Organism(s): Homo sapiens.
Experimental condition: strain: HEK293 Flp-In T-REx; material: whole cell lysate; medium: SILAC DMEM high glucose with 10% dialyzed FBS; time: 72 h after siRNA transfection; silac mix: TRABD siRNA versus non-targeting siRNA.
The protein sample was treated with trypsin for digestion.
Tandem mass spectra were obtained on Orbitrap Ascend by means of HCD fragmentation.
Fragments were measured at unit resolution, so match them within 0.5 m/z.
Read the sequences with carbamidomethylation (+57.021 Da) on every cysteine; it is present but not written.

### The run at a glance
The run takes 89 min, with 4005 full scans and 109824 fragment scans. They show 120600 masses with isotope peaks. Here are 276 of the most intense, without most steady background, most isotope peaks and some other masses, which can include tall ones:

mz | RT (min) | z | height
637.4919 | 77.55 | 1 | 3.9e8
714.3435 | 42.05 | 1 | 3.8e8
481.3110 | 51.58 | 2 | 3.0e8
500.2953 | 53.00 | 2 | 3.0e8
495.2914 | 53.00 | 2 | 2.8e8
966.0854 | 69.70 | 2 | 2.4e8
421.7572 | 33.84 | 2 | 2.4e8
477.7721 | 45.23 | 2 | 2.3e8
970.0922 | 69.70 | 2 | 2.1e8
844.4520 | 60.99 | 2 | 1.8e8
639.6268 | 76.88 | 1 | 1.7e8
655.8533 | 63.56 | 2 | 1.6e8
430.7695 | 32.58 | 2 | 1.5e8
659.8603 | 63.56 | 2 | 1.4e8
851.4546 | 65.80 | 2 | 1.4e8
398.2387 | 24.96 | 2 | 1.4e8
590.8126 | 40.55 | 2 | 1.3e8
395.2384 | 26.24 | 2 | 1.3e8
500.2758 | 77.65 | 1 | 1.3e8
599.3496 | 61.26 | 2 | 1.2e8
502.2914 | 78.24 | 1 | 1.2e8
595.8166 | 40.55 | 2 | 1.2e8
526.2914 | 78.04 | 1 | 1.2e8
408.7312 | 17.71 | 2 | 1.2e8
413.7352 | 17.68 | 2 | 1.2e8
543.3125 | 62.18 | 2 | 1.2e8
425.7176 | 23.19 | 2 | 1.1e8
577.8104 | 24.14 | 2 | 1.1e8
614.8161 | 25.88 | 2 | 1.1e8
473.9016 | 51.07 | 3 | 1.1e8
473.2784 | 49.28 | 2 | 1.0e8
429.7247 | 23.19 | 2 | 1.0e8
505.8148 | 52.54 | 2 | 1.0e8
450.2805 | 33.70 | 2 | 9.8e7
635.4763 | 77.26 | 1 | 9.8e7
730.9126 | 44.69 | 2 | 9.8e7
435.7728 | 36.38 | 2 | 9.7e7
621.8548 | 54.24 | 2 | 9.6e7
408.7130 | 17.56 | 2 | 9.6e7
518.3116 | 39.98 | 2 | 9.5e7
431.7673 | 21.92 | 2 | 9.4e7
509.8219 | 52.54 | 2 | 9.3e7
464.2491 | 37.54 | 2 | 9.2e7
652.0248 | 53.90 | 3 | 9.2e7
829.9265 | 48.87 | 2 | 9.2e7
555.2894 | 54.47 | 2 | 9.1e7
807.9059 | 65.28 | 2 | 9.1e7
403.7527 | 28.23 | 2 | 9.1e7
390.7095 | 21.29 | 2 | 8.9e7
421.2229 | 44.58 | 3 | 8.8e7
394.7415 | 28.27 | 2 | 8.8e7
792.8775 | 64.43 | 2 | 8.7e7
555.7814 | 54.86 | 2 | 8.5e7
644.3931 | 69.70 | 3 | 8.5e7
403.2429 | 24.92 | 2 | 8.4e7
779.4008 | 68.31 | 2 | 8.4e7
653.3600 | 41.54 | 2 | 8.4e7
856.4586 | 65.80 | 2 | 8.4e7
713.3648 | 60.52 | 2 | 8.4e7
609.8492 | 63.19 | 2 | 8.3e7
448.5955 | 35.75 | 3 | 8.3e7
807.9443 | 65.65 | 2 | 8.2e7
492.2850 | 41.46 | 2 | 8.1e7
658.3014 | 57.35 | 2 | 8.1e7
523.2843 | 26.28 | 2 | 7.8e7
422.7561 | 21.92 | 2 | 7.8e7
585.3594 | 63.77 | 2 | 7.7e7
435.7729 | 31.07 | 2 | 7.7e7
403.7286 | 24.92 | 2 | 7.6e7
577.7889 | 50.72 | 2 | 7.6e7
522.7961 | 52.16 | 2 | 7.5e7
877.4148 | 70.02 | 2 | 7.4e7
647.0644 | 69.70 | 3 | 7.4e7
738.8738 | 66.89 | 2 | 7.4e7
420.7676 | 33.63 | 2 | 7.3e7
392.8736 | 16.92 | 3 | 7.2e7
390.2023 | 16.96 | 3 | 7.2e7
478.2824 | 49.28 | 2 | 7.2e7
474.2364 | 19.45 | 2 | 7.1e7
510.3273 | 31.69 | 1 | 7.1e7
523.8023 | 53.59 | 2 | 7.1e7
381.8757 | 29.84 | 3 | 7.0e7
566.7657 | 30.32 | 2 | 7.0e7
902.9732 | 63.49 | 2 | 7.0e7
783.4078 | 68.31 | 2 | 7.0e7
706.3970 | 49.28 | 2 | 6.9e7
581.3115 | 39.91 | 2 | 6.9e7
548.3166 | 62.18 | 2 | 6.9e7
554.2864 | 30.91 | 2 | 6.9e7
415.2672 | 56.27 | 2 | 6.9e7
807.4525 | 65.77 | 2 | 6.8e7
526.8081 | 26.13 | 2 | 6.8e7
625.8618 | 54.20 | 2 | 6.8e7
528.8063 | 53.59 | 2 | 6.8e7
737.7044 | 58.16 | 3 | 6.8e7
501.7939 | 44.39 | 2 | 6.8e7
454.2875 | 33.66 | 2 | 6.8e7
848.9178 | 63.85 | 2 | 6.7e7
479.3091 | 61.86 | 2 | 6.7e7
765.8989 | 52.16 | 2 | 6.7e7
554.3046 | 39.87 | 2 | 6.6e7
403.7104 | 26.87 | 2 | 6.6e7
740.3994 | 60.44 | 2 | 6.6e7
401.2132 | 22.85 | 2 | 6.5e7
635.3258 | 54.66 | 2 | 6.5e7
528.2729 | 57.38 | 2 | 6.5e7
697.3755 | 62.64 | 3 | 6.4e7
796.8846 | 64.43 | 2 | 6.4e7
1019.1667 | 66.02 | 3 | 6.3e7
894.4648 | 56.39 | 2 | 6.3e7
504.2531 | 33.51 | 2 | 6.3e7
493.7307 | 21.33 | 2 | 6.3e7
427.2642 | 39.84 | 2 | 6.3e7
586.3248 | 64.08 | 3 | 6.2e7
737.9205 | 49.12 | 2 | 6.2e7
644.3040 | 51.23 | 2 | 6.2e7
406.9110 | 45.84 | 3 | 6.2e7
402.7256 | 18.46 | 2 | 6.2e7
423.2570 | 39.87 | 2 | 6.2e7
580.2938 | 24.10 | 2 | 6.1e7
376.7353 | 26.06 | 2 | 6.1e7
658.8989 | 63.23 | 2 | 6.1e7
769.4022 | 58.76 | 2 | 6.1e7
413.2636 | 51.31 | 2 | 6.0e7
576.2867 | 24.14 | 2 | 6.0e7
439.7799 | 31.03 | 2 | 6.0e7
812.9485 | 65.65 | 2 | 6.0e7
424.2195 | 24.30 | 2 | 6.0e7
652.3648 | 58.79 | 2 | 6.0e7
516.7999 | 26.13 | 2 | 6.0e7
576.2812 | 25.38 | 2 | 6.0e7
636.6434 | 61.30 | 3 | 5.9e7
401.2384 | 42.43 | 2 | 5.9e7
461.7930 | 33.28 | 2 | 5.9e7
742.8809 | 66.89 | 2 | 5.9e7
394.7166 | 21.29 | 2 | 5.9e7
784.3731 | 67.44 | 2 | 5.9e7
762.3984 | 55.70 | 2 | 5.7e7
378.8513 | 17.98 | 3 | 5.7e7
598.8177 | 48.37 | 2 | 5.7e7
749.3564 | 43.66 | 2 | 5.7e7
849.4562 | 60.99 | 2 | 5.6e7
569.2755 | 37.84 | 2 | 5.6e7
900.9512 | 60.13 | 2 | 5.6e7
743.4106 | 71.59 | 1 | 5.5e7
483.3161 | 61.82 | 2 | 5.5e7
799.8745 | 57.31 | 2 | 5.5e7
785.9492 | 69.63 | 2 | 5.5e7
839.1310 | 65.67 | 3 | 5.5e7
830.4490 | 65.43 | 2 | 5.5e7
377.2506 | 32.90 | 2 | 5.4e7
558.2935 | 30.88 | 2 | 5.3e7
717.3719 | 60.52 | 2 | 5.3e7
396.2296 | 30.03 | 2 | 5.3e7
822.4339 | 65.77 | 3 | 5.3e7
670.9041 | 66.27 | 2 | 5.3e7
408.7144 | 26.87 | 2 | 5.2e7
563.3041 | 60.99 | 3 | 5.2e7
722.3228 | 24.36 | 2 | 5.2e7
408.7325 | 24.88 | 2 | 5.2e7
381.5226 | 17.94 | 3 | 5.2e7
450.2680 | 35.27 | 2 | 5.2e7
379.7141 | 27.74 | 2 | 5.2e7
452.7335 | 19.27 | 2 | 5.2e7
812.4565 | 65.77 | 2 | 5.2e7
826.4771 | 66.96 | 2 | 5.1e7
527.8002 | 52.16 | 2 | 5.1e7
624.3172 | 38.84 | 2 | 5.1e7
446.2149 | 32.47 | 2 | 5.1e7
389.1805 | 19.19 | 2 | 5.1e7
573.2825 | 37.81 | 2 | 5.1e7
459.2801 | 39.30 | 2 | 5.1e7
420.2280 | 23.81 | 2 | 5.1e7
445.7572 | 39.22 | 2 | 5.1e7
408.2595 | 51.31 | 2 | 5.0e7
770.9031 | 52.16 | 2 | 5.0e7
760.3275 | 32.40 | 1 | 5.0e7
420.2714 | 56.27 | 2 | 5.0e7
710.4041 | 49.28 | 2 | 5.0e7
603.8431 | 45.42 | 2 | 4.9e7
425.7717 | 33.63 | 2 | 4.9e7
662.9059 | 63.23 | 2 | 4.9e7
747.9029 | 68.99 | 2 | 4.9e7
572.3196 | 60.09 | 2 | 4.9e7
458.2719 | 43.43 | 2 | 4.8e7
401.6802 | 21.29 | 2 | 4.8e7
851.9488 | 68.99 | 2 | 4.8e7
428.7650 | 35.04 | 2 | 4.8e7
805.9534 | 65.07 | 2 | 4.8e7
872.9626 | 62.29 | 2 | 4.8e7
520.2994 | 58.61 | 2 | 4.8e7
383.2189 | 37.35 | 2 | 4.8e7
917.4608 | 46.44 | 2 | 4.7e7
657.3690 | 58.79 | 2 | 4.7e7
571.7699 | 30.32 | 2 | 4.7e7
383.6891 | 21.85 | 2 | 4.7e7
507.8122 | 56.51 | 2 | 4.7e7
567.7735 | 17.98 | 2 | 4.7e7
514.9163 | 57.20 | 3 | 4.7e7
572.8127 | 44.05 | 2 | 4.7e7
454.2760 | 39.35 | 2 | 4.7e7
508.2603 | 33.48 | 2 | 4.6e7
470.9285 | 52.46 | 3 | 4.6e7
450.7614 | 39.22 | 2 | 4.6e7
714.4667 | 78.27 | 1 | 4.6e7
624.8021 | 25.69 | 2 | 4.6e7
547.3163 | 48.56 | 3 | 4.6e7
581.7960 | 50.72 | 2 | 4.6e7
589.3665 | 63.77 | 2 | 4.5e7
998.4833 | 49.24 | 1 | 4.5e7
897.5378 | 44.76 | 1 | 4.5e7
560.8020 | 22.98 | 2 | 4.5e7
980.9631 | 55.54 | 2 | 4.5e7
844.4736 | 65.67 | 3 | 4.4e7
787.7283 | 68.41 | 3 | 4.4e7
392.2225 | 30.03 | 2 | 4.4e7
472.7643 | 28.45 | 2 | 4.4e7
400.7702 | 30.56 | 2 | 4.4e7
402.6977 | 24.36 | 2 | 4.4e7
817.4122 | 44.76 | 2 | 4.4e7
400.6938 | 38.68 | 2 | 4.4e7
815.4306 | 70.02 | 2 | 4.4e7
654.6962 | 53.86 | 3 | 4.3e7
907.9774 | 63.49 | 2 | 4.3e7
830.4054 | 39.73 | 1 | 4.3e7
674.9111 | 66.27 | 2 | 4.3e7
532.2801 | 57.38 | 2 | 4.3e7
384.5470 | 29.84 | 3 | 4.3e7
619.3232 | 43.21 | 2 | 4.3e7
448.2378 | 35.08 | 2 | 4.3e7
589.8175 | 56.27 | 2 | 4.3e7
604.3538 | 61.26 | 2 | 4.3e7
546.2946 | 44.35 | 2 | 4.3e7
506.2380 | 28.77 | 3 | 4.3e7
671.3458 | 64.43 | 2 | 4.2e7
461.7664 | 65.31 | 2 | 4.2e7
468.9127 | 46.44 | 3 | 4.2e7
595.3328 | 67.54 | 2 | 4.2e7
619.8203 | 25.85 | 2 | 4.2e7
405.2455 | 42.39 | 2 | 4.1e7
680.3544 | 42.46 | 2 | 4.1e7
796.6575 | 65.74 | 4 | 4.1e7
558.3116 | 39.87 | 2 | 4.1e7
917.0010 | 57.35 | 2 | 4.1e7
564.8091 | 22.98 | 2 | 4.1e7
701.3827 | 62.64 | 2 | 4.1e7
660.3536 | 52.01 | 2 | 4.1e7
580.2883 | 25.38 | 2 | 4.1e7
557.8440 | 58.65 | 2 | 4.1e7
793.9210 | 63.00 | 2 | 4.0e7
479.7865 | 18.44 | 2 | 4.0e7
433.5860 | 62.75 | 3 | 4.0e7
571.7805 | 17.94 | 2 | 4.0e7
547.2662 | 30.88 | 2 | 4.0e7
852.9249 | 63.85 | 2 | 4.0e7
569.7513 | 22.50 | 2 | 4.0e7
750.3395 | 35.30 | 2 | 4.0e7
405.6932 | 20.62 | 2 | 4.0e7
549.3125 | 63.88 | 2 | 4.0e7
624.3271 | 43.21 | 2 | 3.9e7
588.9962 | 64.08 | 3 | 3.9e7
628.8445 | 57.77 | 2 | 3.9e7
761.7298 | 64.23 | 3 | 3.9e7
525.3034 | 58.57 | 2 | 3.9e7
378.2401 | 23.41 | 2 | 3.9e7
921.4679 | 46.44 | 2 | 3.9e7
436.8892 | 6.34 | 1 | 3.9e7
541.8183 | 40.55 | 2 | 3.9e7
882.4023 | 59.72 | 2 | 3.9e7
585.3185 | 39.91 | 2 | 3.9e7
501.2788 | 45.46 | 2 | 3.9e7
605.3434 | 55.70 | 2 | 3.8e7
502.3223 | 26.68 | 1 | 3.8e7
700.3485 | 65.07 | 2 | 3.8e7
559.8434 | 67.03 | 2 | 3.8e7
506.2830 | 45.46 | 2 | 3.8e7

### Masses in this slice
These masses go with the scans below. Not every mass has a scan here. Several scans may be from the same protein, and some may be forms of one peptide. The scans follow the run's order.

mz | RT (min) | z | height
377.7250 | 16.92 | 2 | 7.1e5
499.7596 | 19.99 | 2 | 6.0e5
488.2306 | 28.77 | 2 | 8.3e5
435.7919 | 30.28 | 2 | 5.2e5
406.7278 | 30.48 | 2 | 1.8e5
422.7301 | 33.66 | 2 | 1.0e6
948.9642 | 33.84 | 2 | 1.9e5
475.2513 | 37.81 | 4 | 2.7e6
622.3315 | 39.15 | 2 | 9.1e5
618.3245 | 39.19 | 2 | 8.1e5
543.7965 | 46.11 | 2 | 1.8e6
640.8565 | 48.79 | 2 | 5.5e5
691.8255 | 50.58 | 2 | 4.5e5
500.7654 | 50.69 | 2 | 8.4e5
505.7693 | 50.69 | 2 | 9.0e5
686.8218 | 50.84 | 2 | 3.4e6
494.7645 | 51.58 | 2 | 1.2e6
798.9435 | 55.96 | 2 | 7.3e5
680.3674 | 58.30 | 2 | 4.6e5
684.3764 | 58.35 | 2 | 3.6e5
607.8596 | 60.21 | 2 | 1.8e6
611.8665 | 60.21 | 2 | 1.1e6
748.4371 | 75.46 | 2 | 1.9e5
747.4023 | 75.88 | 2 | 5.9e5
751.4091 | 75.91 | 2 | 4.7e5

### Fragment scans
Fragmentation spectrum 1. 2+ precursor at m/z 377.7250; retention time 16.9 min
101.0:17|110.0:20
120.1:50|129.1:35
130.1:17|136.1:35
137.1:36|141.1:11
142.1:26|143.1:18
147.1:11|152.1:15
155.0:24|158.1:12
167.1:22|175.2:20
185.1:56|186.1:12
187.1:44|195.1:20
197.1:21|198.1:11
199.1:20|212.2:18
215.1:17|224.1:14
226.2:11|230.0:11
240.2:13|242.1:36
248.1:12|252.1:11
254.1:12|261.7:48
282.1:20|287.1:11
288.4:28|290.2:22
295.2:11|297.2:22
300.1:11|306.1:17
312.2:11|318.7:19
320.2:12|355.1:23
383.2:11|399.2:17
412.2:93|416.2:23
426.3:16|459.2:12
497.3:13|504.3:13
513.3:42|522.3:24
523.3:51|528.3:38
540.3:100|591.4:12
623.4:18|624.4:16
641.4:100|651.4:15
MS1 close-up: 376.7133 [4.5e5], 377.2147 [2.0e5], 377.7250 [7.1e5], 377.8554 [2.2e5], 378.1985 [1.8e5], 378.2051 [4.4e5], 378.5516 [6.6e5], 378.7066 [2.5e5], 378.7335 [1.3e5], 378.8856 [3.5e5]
Shortlist: {"LTQGIGR[Label:13C(6)15N(4)]": "99%"}
Matched peaks: {"y1-H2O": 167.1, "y1": 185.1, "a2": 187.1, "b2-H2O": 197.1, "b2": 215.1, "y2": 242.1, "b4-NH3": 383.2, "y4": 412.2, "b5": 513.3, "y5": 540.3, "y6-H2O": 623.4, "y6": 641.4}

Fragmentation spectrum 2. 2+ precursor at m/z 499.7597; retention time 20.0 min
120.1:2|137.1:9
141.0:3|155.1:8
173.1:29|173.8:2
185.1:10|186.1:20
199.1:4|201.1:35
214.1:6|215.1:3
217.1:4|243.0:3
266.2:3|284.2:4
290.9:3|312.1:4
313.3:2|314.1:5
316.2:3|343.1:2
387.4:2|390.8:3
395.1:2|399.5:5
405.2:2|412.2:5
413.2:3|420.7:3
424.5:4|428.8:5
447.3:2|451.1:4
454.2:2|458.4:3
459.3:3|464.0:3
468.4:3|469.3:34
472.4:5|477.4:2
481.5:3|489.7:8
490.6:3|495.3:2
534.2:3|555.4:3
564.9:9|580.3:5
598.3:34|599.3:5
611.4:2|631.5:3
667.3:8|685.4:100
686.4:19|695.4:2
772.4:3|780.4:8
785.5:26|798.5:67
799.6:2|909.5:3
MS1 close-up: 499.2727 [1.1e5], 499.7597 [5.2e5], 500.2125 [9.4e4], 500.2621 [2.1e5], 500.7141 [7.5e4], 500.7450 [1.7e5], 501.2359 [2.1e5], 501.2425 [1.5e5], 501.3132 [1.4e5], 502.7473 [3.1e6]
Shortlist: {"AELSEGQVR[Label:13C(6)15N(4)]": "99%"}
Matched peaks: {"a2": 173.1, "y1": 185.1, "b2": 201.1, "y2-H2O": 266.2, "y2": 284.2, "b3": 314.1, "y3": 412.2, "y4": 469.3, "y5-H2O": 580.3, "y5": 598.3, "y5 13C": 599.3, "y6-H2O": 667.3, "y6": 685.4, "y6 13C": 686.4, "y7-H2O": 780.4, "y7": 798.5, "y7 13C": 799.6, "y8-H2O": 909.5}

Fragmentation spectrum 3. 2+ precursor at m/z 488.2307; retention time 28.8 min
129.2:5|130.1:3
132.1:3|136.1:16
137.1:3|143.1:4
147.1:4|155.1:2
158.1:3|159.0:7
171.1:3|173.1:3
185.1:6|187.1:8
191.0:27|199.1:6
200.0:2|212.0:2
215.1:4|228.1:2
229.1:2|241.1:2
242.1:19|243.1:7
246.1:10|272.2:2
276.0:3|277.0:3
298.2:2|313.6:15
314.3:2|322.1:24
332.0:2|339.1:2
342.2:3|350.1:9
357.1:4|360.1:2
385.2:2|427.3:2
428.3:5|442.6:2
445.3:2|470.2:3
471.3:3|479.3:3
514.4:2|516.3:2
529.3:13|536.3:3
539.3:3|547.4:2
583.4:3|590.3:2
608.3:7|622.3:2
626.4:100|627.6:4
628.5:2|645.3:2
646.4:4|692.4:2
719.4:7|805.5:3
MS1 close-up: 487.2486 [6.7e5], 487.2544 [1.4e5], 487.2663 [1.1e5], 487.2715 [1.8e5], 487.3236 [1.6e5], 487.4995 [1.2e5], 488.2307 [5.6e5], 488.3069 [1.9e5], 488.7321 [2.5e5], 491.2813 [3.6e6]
Shortlist: {"YWPTADGR[Label:13C(6)15N(4)]": "99%"}
Matched peaks: {"imm W": 159.0, "y1": 185.1, "y2": 242.1, "y6²⁺": 313.6, "a2": 322.1, "b2": 350.1, "y3": 357.1, "y4": 428.3, "y5": 529.3, "y6-H2O": 608.3, "y6": 626.4}

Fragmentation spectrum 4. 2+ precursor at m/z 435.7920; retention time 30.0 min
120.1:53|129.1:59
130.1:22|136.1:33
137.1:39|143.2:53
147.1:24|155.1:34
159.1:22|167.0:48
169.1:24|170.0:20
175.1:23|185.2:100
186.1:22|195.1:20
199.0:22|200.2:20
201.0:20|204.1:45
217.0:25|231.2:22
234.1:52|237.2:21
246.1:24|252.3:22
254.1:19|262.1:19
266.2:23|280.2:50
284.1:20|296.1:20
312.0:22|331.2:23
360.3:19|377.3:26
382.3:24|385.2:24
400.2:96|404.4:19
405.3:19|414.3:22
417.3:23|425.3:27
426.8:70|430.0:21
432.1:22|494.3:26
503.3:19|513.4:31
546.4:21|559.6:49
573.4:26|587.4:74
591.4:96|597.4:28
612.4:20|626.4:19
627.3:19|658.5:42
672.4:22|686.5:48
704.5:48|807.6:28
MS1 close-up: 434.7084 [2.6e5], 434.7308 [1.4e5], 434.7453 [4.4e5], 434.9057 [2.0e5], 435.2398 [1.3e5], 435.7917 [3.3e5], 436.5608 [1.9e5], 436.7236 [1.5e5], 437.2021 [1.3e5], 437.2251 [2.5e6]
Shortlist: {"R[Label:13C(6)15N(4)]LPPIVR[Label:13C(6)15N(4)]": "95%", "R[Label:13C(6)15N(4)]IPPLVR[Label:13C(6)15N(4)]": "5%"}
Leucine and isoleucine cannot be told apart here.
Matched peaks, taking the likeliest candidate: {"y1": 185.2, "a2": 252.3, "b2-H2O": 262.1, "b2": 280.2, "y2": 284.1, "b3-NH3": 360.3, "b3": 377.3, "parent-H2O²⁺": 426.8, "y4": 494.3, "b5": 587.4, "y5": 591.4, "b6": 686.5, "y6": 704.5}

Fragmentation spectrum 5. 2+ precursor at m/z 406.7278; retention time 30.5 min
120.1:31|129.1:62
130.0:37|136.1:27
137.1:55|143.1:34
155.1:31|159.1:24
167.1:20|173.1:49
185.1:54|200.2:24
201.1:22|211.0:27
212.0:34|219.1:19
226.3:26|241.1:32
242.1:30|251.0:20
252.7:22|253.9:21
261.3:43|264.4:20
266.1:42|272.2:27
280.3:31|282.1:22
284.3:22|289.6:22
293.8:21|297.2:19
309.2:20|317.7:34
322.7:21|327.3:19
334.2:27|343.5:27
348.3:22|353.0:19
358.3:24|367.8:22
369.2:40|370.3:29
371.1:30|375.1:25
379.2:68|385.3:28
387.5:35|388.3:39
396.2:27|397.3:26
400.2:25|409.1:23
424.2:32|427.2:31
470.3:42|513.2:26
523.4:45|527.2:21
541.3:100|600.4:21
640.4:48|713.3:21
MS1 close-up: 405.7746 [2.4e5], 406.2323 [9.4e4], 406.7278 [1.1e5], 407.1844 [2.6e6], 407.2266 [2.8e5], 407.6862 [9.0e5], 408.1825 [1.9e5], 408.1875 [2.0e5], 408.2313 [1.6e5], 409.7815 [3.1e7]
Shortlist: {"TVAATPSR[Label:13C(6)15N(4)]": "99%"}
Matched peaks: {"a2": 173.1, "y1": 185.1, "b2": 201.1, "y2 or b3": 272.2, "y3": 369.2, "y4": 470.3, "y5": 541.3}

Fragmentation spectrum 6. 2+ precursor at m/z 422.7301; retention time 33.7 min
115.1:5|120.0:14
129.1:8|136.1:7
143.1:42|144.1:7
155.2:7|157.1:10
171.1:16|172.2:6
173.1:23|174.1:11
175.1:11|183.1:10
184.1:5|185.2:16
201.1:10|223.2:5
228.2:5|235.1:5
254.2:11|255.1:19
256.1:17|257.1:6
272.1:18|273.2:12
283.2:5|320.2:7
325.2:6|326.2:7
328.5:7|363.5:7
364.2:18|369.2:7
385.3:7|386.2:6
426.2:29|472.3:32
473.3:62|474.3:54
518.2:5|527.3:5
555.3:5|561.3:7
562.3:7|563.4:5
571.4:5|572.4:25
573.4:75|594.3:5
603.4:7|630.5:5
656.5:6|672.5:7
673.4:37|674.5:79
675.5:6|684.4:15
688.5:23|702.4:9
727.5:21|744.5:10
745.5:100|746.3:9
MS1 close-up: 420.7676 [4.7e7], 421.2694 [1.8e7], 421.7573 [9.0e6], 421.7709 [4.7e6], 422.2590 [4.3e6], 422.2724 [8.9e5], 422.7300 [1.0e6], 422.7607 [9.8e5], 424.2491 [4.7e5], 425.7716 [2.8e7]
Shortlist: {"VGDFGLAR[Label:13C(6)15N(4)]": "99%"}
Matched peaks: {"imm F": 120.0, "a2": 129.1, "b2": 157.1, "y1": 185.2, "b3-H2O": 254.2, "b3": 272.1, "y3": 369.2, "y4": 426.2, "y5-H2O": 555.3, "y5": 573.4, "y6": 688.5, "y7": 745.5, "y7 13C": 746.3}

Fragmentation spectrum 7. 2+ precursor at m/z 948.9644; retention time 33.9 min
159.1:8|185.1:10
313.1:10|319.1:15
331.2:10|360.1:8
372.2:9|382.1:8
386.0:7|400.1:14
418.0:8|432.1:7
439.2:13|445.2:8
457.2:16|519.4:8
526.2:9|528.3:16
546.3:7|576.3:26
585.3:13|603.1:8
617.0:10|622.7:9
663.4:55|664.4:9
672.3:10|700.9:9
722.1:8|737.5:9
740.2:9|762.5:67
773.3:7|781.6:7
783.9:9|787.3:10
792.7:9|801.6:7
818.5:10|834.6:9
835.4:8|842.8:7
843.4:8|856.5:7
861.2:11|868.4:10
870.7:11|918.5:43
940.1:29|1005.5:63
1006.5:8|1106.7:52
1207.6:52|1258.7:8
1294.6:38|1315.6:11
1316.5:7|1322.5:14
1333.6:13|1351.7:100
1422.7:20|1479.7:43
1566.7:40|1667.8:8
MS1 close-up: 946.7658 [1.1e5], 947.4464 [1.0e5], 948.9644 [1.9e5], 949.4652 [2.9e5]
Shortlist: {"SAATSGAGSTTSGVVSGSLGSR": "99%"}
Matched peaks: {"b2": 159.1, "b4-H2O": 313.1, "y3": 319.1, "b4": 331.2, "b5-H2O": 400.1, "y4": 432.1, "b6-H2O": 457.2, "y5": 519.4, "b7-H2O": 528.3, "b7": 546.3, "y6": 576.3, "b8-H2O": 585.3, "y7": 663.4, "y7 13C": 664.4, "b9-H2O": 672.3, "y17²⁺": 740.2, "y8": 762.5, "b10-H2O": 773.3, "y18²⁺": 783.9, "y19²⁺": 834.6, "y9-H2O": 843.4, "y10": 918.5, "parent-H2O²⁺": 940.1, "y11": 1005.5, "y11 13C": 1006.5, "y12": 1106.7, "y13": 1207.6, "y14": 1294.6, "y15-H2O": 1333.6, "y15": 1351.7, "y16": 1422.7, "y17": 1479.7, "y18": 1566.7, "y19": 1667.8}

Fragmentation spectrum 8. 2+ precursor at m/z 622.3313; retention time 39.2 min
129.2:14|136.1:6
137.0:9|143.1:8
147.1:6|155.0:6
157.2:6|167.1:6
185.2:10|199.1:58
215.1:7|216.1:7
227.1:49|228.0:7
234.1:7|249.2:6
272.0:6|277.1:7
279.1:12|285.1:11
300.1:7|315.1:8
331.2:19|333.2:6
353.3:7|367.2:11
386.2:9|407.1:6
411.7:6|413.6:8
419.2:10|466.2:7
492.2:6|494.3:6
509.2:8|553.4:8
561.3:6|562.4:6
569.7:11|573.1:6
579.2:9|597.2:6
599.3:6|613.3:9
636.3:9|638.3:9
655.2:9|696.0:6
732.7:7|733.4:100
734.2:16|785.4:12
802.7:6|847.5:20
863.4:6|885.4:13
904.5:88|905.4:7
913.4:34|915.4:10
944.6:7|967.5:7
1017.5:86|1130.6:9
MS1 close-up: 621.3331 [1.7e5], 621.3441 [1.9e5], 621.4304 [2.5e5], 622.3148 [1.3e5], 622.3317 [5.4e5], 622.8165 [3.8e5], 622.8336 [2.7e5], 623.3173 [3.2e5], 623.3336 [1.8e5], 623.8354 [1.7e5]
Shortlist: {"ILIGNPGCTYK[Label:13C(6)15N(2)]": "99%"}
Matched peaks: {"imm Y": 136.1, "y1": 155.0, "a2": 199.1, "b2": 227.1, "y6²⁺": 367.2, "y3": 419.2, "b5-NH3": 494.3, "y9²⁺": 509.2, "y4-H2O": 561.3, "y4": 579.2, "parent-H2O²⁺": 613.3, "y5": 636.3, "y6": 733.4, "y6 13C": 734.2, "y7": 847.5, "y8": 904.5, "y8 13C": 905.4, "y9": 1017.5, "y10": 1130.6}

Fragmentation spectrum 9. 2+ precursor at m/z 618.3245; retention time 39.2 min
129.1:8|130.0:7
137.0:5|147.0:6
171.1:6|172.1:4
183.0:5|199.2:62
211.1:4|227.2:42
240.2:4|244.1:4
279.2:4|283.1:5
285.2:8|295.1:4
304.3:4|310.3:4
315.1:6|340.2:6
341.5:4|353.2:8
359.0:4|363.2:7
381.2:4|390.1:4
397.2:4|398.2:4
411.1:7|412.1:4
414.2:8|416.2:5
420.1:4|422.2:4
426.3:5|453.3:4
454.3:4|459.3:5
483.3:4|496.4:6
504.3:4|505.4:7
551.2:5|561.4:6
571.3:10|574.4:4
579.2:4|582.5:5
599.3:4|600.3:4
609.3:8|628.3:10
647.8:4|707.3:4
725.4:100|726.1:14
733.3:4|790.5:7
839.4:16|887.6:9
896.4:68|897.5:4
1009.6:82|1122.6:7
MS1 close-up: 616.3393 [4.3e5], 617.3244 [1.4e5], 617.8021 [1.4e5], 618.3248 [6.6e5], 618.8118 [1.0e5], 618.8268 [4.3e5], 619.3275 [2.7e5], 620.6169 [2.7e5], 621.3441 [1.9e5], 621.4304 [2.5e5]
Against scan 8, the neutral mass is about 8.01 Da lighter. Recurring here: scan 8's b2. Moved by the same mass, divided by the ion's charge: that scan's y1 to 147.0, y4 to 571.3, y5 to 628.3, y6 to 725.4, y6²⁺ to 363.2.
Shortlist: {"ILIGNPGCTYK": "99%"}
Matched peaks: {"y1-H2O": 129.1, "y1": 147.0, "a2": 199.2, "b2": 227.2, "y2": 310.3, "b3": 340.2, "y6²⁺": 363.2, "b4": 397.2, "y9²⁺": 505.4, "y4": 571.3, "y5": 628.3, "y6-H2O": 707.3, "y6": 725.4, "y7": 839.4, "y8": 896.4, "y8 13C": 897.5, "y9": 1009.6, "y10": 1122.6}

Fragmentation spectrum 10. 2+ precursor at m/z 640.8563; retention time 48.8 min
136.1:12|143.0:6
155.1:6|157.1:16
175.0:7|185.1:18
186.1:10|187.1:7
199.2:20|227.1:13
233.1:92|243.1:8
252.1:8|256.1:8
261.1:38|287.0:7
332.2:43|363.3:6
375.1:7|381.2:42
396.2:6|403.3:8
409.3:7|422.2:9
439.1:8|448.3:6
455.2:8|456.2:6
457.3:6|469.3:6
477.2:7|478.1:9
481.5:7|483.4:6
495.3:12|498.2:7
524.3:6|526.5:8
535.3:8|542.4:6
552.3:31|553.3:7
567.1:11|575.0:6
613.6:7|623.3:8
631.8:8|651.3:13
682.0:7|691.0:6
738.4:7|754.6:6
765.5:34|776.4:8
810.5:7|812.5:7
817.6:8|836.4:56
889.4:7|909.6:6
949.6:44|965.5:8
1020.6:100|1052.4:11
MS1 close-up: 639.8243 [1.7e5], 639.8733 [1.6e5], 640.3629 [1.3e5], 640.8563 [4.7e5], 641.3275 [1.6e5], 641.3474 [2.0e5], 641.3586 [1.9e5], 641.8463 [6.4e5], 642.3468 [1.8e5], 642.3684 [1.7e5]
Shortlist: {"FIALANVGNPEK[Label:13C(6)15N(2)]": "99%"}
Matched peaks: {"y1": 155.1, "a2": 233.1, "b2-H2O": 243.1, "b2": 261.1, "b3": 332.2, "y3-H2O": 363.3, "y3": 381.2, "y4-H2O": 477.2, "y4": 495.3, "y5-NH3": 535.3, "y5": 552.3, "y5 13C": 553.3, "parent-H2O²⁺": 631.8, "y6": 651.3, "y7": 765.5, "y8": 836.4, "y9": 949.6, "y10": 1020.6}

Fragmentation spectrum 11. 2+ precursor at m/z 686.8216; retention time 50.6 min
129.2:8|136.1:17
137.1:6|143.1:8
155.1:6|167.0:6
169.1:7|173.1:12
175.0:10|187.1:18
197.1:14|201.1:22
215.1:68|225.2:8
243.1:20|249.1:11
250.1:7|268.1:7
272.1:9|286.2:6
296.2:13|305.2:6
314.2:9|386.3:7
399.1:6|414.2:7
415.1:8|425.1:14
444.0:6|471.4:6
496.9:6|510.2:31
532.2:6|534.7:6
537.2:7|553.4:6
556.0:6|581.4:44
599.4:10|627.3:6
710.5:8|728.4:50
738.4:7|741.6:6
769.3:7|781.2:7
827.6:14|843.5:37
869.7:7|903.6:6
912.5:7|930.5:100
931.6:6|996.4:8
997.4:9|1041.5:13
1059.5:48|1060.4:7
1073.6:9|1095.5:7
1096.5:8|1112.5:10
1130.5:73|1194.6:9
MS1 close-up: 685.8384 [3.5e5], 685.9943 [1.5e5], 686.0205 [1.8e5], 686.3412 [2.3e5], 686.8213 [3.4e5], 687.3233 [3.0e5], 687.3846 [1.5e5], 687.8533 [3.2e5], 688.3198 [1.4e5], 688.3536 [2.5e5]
Shortlist: {"ELAESDFASTFR": "99%"}
Matched peaks: {"y1": 175.0, "a2": 215.1, "b2-H2O": 225.2, "b2": 243.1, "a3": 286.2, "b3-H2O": 296.2, "y2-NH3": 305.2, "b3": 314.2, "b4-H2O": 425.1, "y4": 510.2, "y5": 581.4, "b6-H2O": 627.3, "y6-H2O": 710.5, "y6": 728.4, "y7": 843.5, "y8-H2O": 912.5, "y8": 930.5, "y8 13C": 931.6, "y9-H2O": 1041.5, "y9": 1059.5, "y9 13C": 1060.4, "y10-H2O": 1112.5, "y10": 1130.5}

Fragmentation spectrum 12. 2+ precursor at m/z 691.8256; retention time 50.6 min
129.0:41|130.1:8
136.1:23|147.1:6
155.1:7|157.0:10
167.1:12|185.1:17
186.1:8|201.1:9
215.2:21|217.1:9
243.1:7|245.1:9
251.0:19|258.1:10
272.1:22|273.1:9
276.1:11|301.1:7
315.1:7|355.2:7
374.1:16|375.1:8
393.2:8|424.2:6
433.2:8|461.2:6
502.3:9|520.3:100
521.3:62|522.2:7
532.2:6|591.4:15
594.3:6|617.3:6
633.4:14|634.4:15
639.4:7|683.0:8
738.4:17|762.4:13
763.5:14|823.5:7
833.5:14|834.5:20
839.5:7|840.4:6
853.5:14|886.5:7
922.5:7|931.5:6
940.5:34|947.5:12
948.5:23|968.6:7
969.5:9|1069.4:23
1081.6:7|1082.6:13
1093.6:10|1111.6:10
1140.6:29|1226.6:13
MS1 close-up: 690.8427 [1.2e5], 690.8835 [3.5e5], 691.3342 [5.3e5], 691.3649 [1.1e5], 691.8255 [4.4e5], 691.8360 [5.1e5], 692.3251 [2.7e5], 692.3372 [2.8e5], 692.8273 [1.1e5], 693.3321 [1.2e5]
Compared with scan 11, the neutral mass is about 10.01 Da heavier. The peaks in common include scan 11's b2. Moved by the same mass: scan 11's y1 to 185.1, y4 to 520.3, y5 to 591.4, y6 to 738.4, y7 to 853.5.
Shortlist: {"ELAESDFASTFR[Label:13C(6)15N(4)]": "99%"}
Matched peaks: {"y1-H2O": 167.1, "y1": 185.1, "a2": 215.2, "b2": 243.1, "y3": 433.2, "y4-H2O or a5": 502.3, "y4": 520.3, "y5": 591.4, "a6": 617.3, "parent-H2O²⁺": 683.0, "y6": 738.4, "y7": 853.5, "y8": 940.5, "y9": 1069.4, "y10": 1140.6}

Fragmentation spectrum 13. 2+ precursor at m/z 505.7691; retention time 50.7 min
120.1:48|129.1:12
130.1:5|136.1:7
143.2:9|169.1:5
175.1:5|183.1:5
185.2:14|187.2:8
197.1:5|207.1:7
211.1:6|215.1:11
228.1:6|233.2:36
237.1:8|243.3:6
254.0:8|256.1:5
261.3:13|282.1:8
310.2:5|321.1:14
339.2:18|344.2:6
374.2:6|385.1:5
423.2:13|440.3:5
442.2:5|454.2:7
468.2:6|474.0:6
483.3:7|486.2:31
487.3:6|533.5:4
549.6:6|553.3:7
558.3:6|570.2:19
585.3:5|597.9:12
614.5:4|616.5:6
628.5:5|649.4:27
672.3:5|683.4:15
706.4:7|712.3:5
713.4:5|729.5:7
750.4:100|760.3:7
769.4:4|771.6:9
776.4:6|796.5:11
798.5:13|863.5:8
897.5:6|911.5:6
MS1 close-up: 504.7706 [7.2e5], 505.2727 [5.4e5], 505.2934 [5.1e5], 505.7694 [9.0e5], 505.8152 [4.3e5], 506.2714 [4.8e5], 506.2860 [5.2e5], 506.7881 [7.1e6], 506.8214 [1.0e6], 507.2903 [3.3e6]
Shortlist: {"FLTYFPGR[Label:13C(6)15N(4)]": "99%"}
Matched peaks: {"imm Y": 136.1, "y1": 185.2, "a2": 233.2, "b2": 261.3, "y3-H2O": 321.1, "y3": 339.2, "b3-H2O": 344.2, "y7-H2O²⁺": 423.2, "y4-H2O": 468.2, "y4": 486.2, "y4 13C": 487.3, "y5": 649.4, "b5": 672.3, "y6": 750.4, "b6": 769.4, "y7": 863.5}

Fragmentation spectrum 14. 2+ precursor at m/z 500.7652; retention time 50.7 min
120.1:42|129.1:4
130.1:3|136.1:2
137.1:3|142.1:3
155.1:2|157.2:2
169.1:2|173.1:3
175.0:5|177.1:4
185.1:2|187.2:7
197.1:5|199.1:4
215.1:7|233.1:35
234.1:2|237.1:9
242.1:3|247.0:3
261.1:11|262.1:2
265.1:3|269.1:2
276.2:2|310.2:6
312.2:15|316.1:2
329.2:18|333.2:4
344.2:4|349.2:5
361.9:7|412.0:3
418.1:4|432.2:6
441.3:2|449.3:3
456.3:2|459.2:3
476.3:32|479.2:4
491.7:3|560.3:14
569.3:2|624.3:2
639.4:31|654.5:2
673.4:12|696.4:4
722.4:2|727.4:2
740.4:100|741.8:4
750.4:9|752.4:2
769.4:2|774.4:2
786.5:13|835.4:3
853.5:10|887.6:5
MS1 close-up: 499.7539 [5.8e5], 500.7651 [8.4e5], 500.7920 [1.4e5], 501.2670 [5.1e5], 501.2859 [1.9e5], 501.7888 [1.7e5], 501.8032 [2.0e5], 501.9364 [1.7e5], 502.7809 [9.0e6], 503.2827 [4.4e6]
Compared with scan 13, this peptide measures about 10.01 Da lighter. Recurring here: scan 13's b2 and b6. Moved by the same mass: that scan's y1 to 175.0, y3 to 329.2, y4 to 476.3, y5 to 639.4, y6 to 740.4.
Shortlist: {"FLTYFPGR": "99%"}
Matched peaks: {"imm Y": 136.1, "y1-H2O": 157.2, "y1": 175.0, "y2-NH3": 215.1, "a2": 233.1, "b2": 261.1, "y3-NH3": 312.2, "y3": 329.2, "b3-H2O": 344.2, "y4-NH3": 459.2, "y4": 476.3, "y5": 639.4, "y6-H2O": 722.4, "y6": 740.4, "b6": 769.4, "y7-H2O": 835.4, "y7": 853.5}

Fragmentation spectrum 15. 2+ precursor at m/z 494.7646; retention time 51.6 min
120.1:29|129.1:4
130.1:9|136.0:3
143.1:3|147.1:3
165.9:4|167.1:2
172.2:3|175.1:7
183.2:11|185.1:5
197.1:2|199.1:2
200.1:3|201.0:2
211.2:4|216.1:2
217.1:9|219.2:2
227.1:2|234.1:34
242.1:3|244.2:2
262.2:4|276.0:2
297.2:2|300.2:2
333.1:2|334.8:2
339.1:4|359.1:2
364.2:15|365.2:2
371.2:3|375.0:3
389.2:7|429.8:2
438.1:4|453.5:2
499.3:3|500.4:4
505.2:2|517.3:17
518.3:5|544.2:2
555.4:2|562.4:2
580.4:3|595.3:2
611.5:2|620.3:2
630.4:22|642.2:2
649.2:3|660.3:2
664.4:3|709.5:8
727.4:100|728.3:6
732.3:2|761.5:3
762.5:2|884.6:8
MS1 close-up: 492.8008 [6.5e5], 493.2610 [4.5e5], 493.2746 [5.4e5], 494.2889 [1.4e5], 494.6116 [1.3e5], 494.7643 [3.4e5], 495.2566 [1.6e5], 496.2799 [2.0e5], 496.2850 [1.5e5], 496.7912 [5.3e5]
Shortlist: {"NFPLQFGR[Label:13C(6)15N(4)]": "99%"}
Matched peaks: {"imm F": 120.1, "y1": 185.1, "a2": 234.1, "y2": 242.1, "b2-H2O": 244.2, "b2": 262.2, "y6²⁺": 364.2, "y3-H2O": 371.2, "y3": 389.2, "y4-H2O": 499.3, "y4-NH3": 500.4, "y4": 517.3, "y4 13C": 518.3, "y5": 630.4, "y6": 727.4, "y6 13C": 728.3}

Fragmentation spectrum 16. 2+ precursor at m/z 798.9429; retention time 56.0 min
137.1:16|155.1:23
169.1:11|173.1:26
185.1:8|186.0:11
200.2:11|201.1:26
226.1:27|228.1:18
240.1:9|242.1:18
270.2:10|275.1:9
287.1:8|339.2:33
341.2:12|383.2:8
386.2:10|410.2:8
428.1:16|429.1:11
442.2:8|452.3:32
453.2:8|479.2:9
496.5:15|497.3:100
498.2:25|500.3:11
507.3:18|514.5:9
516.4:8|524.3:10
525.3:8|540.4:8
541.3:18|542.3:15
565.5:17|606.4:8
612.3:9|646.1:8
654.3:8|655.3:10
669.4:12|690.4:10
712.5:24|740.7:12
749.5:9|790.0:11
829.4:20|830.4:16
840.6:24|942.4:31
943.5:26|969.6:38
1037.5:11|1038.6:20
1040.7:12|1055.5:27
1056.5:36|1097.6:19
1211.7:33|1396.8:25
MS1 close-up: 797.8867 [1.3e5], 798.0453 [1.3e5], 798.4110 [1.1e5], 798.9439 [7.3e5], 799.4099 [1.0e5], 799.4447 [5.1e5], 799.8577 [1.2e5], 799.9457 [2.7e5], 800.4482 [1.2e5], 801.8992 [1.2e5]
Shortlist: {"VTGQNQEQFLLLAK[Label:13C(6)15N(2)]": "99%"}
Matched peaks: {"y1-H2O": 137.1, "y1": 155.1, "a2": 173.1, "b2": 201.1, "y2": 226.1, "b3-H2O": 240.1, "y3": 339.2, "b4": 386.2, "y4": 452.3, "y4 13C": 453.2, "b5": 500.3, "y5": 565.5, "y10²⁺": 606.4, "y6": 712.5, "y13²⁺": 749.5, "parent-H2O²⁺": 790.0, "y7": 840.6, "y8": 969.6, "y9": 1097.6, "y10": 1211.7, "y12": 1396.8}

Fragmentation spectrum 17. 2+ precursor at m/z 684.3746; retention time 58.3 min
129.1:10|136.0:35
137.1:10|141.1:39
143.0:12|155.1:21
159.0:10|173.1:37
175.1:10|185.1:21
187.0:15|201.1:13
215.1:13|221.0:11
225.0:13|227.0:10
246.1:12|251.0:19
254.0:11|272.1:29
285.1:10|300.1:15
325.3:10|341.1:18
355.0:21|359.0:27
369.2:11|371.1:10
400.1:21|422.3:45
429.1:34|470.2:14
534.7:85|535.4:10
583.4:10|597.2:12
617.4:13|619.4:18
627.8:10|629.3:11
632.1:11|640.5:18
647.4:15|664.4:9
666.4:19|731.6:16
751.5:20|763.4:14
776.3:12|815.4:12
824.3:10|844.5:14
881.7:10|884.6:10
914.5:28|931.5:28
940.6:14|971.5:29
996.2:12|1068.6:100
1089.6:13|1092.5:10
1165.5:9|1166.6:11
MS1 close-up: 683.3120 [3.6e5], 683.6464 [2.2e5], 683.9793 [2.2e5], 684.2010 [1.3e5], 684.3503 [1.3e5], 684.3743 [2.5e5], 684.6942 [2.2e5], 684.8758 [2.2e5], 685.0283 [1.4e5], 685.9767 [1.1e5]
Shortlist: {"IWPGYSELPAVK[Label:13C(6)15N(2)]": "99%"}
Matched peaks: {"imm Y": 136.0, "y1": 155.1, "imm W": 159.0, "a2": 272.1, "b2": 300.1, "y3": 325.3, "a3": 369.2, "y4": 422.3, "y10²⁺": 534.7, "y5": 535.4, "b5": 617.4, "y11²⁺": 627.8, "y6-NH3": 647.4, "y6": 664.4, "y7": 751.5, "b7-H2O": 815.4, "y8": 914.5, "y9": 971.5, "y10": 1068.6}

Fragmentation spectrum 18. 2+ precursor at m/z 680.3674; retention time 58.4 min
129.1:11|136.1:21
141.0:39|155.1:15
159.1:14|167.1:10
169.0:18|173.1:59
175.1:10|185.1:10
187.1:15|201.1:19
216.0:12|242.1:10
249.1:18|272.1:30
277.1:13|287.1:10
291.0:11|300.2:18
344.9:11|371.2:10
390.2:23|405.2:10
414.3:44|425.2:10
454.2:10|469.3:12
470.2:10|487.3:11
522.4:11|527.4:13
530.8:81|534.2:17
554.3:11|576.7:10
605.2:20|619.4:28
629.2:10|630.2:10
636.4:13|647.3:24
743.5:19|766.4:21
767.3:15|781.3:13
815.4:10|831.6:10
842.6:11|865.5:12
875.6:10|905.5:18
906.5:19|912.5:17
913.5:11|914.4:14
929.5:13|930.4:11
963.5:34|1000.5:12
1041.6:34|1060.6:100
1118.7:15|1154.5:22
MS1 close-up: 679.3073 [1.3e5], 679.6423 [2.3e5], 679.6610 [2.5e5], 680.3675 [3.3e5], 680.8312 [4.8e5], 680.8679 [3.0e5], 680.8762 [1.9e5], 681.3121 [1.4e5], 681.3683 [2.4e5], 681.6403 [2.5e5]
Against scan 17, the neutral mass is about 8.01 Da lighter. Recurring here: that scan's b2. Moved by the same mass: that scan's y4 to 414.3, y5 to 527.4, y7 to 743.5, y8 to 906.5, y9 to 963.5.
Shortlist: {"IWPGYSELPAVK": "99%"}
Matched peaks: {"y1-H2O": 129.1, "imm Y": 136.1, "imm W": 159.1, "a2": 272.1, "b2": 300.2, "y4": 414.3, "b4": 454.2, "y5": 527.4, "y10²⁺": 530.8, "y7": 743.5, "b7-H2O": 815.4, "y8": 906.5, "y9": 963.5, "y10": 1060.6}

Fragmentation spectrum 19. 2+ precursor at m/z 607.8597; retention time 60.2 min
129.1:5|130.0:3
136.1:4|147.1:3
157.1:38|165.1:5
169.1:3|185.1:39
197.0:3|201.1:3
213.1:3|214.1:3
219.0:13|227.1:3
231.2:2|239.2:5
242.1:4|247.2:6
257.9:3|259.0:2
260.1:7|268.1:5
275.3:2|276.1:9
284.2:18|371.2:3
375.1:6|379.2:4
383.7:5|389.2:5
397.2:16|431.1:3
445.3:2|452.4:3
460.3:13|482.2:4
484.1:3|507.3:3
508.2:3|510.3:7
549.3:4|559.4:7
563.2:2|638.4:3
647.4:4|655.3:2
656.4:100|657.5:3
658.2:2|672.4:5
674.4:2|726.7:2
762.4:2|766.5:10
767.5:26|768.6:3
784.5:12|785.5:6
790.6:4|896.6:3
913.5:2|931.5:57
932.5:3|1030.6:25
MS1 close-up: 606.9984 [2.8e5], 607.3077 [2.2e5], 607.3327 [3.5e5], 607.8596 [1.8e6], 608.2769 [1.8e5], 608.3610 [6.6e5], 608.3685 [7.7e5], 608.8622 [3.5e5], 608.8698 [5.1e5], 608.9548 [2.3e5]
Shortlist: {"ALVFQPVAELK": "99%"}
Matched peaks: {"y1-H2O": 129.1, "y1": 147.1, "a2": 157.1, "b2": 185.1, "y2": 260.1, "b3": 284.2, "y3": 389.2, "y4": 460.3, "y6": 656.4, "y6 13C": 657.5, "y7-H2O": 766.5, "y7-NH3": 767.5, "y7-NH3 13C": 768.6, "y7": 784.5, "y7 13C": 785.5, "y8-H2O": 913.5, "y8": 931.5, "y8 13C": 932.5, "y9": 1030.6}

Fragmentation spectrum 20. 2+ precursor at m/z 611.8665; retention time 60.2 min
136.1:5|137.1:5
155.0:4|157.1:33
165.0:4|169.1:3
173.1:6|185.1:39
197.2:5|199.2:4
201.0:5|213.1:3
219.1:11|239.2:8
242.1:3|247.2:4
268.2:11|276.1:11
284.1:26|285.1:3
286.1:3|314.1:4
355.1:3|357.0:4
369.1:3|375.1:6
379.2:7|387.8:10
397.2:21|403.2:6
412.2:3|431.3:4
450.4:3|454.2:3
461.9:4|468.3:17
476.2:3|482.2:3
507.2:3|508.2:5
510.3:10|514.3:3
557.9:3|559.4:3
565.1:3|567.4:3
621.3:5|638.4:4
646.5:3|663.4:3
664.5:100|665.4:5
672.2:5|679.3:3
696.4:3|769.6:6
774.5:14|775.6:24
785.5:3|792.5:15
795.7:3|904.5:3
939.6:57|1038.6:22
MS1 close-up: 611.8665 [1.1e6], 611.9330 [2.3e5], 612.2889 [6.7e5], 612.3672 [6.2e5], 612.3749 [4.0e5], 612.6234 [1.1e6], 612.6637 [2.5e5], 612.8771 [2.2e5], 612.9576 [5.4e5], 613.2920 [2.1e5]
Compared with scan 19, the neutral mass is about 8.01 Da heavier. Shared peaks include scan 19's b2 and b3. Shifted by that mass: scan 19's y1 to 155.0, y2 to 268.2, y3 to 397.2, y4 to 468.3, y6 to 664.5.
Shortlist: {"ALVFQPVAELK[Label:13C(6)15N(2)]": "99%"}
Matched peaks: {"y1-H2O": 137.1, "y1": 155.0, "a2": 157.1, "b2": 185.1, "y2": 268.2, "b3": 284.1, "y3-H2O": 379.2, "y7-H2O²⁺": 387.8, "y3": 397.2, "a4": 403.2, "b4": 431.3, "y4": 468.3, "b5": 559.4, "y5": 567.4, "b6-H2O": 638.4, "y6-H2O": 646.5, "y6": 664.5, "y6 13C": 665.4, "y7-H2O": 774.5, "y7-NH3": 775.6, "y7": 792.5, "y8": 939.6, "y9": 1038.6}

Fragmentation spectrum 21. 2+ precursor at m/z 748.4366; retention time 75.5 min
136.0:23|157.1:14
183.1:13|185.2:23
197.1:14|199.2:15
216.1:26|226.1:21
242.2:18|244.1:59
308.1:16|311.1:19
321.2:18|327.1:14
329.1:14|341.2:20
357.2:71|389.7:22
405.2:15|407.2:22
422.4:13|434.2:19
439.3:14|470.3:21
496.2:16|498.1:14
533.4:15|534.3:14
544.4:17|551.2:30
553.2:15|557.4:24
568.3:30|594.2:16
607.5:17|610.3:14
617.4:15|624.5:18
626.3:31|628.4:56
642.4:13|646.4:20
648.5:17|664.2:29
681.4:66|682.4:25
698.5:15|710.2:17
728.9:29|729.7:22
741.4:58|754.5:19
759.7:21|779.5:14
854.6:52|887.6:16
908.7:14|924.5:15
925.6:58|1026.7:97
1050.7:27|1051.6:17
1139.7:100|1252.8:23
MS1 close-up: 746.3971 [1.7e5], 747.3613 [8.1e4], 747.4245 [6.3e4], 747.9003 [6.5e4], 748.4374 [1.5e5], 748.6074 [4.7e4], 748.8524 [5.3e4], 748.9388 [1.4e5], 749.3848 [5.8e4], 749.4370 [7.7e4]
Shortlist: {"NEILTAILASLTAR[Label:13C(6)15N(4)]": "99%"}
Matched peaks: {"y1": 185.2, "a2": 216.1, "b2-H2O": 226.1, "b2": 244.1, "b3 or y3": 357.2, "b4 or y4": 470.3, "y5": 557.4, "b6-H2O": 624.5, "y6": 628.4, "b6": 642.4, "y7": 741.4, "y8": 854.6, "y9": 925.6, "y10": 1026.7, "y11": 1139.7, "y12": 1252.8}

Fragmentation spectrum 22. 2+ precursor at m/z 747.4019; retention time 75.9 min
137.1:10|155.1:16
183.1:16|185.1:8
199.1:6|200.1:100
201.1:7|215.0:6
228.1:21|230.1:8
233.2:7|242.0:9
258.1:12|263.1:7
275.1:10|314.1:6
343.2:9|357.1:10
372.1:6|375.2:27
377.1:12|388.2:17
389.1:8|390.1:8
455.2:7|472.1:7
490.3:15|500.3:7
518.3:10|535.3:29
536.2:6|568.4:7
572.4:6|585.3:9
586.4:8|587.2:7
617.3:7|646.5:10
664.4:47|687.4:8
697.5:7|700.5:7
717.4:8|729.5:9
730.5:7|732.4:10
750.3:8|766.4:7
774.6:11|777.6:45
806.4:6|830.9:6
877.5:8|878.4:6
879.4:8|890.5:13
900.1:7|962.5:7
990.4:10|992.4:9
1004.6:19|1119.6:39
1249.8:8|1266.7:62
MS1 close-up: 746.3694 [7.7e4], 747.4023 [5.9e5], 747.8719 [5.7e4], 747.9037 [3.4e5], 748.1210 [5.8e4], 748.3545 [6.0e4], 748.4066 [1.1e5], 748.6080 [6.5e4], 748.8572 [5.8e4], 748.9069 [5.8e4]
Shortlist: {"NLFDNLIEFLQK": "99%"}
Matched peaks: {"a2": 200.1, "b2": 228.1, "y2-NH3": 258.1, "y2": 275.1, "b3-H2O": 357.1, "b3": 375.2, "y3": 388.2, "b4-H2O": 472.1, "b4": 490.3, "y4-NH3": 518.3, "y4": 535.3, "y4 13C": 536.2, "y5": 664.4, "b6-NH3": 700.5, "b6": 717.4, "y6": 777.6, "y7": 890.5, "y8": 1004.6, "y9": 1119.6, "y10": 1266.7}

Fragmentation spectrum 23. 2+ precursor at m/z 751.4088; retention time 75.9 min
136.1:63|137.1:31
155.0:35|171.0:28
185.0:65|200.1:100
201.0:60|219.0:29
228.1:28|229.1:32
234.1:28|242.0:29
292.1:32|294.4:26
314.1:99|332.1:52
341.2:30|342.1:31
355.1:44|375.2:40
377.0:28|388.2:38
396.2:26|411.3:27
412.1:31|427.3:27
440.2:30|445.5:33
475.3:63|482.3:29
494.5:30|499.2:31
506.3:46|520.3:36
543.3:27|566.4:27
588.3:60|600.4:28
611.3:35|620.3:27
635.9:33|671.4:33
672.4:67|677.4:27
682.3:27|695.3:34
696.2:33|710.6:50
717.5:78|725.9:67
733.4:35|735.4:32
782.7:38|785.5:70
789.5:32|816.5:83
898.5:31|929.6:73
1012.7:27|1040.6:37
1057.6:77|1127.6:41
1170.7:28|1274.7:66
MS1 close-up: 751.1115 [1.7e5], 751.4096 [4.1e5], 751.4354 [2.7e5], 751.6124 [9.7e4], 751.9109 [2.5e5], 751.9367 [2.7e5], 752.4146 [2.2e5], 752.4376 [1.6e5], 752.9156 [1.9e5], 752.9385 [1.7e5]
Compared with scan 22, the neutral mass is about 8.01 Da heavier. The peaks in common include that scan's b2, b3 and b6. Shifted by that mass: that scan's y3 to 396.2, y4 to 543.3, y5 to 672.4, y6 to 785.5, y7 to 898.5.
Shortlist: {"NLFDNLIEFLQK[Label:13C(6)15N(2)]": "99%"}
Matched peaks: {"y1": 155.0, "a2": 200.1, "b2": 228.1, "b3": 375.2, "y3": 396.2, "y4": 543.3, "y5": 672.4, "b6": 717.5, "y6": 785.5, "y7": 898.5, "y8": 1012.7, "y9": 1127.6, "y10": 1274.7}

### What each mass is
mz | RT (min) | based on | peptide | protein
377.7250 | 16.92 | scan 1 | LTQGIGR[Label:13C(6)15N(4)] | HUWE1
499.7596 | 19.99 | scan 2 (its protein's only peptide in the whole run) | AELSEGQVR[Label:13C(6)15N(4)] | TPM1 (or a close relative) (rests on one peptide)
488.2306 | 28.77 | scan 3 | YWPTADGR[Label:13C(6)15N(4)] | SMS
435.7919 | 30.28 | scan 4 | R[Label:13C(6)15N(4)]LPPIVR[Label:13C(6)15N(4)] | SMS (or a close relative)
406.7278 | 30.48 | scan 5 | TVAATPSR[Label:13C(6)15N(4)] | TOGARAM2
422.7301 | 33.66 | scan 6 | VGDFGLAR[Label:13C(6)15N(4)] | CDK11B (or a close relative)
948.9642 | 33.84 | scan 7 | SAATSGAGSTTSGVVSGSLGSR | HUWE1
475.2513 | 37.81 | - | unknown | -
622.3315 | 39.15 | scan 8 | ILIGNPGCTYK[Label:13C(6)15N(2)] | FTO
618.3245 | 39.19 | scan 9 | ILIGNPGCTYK | FTO
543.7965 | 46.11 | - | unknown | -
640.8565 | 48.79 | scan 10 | FIALANVGNPEK[Label:13C(6)15N(2)] | CWF19L1
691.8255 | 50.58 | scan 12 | ELAESDFASTFR[Label:13C(6)15N(4)] | COPS7A
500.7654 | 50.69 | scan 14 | FLTYFPGR | CDK11B (or a close relative)
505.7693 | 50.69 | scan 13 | FLTYFPGR[Label:13C(6)15N(4)] | CDK11B (or a close relative)
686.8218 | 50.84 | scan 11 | ELAESDFASTFR | COPS7A
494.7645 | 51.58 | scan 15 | NFPLQFGR[Label:13C(6)15N(4)] | CWF19L1
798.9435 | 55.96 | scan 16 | VTGQNQEQFLLLAK[Label:13C(6)15N(2)] | COPS7A
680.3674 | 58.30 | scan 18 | IWPGYSELPAVK | CDK11B
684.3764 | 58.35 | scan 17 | IWPGYSELPAVK[Label:13C(6)15N(2)] | CDK11B
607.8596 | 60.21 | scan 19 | ALVFQPVAELK | PFKM
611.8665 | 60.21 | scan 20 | ALVFQPVAELK[Label:13C(6)15N(2)] | PFKM
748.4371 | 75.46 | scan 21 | NEILTAILASLTAR[Label:13C(6)15N(4)] | FTO
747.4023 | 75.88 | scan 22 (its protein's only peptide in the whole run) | NLFDNLIEFLQK | ORC3 (rests on one peptide)
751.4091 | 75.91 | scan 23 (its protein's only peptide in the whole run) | NLFDNLIEFLQK[Label:13C(6)15N(2)] | ORC3 (rests on one peptide)

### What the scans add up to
- Scans 1 and 7: 2 peptides of E3 ubiquitin-protein ligase HUWE1 (HUWE1, Q7Z6Z7). These scans cover residues 1844-1865 and 2539-2545 of its 4374 residues.
- Scans 3 and 4: 2 peptides of Spermine synthase (SMS, P52788). These scans cover residues 110-116 and 123-130 of its 366 residues. 1 of the peptides could also come from a close relative.
- Scans 6, 13, 14, 17 and 18: 3 peptides of Cyclin-dependent kinase 11B (CDK11B, P21127). These scans cover residues 578-585, 661-672 and 703-710 of its 795 residues. 2 of the peptides could also come from a close relative.
- Scans 8, 9 and 21: 2 peptides of Alpha-ketoglutarate-dependent dioxygenase FTO (FTO, Q9C0B1). These scans cover residues 97-107 and 432-445 of its 505 residues.
- Scans 10 and 15: 2 peptides of CWF19-like protein 1 (CWF19L1, Q69YN2). These scans cover residues 223-234 and 484-491 of its 538 residues.
- Scans 11, 12 and 16: 2 peptides of COP9 signalosome complex subunit 7a (COPS7A, Q9UBW8). These scans cover residues 7-20 and 54-65 of its 275 residues.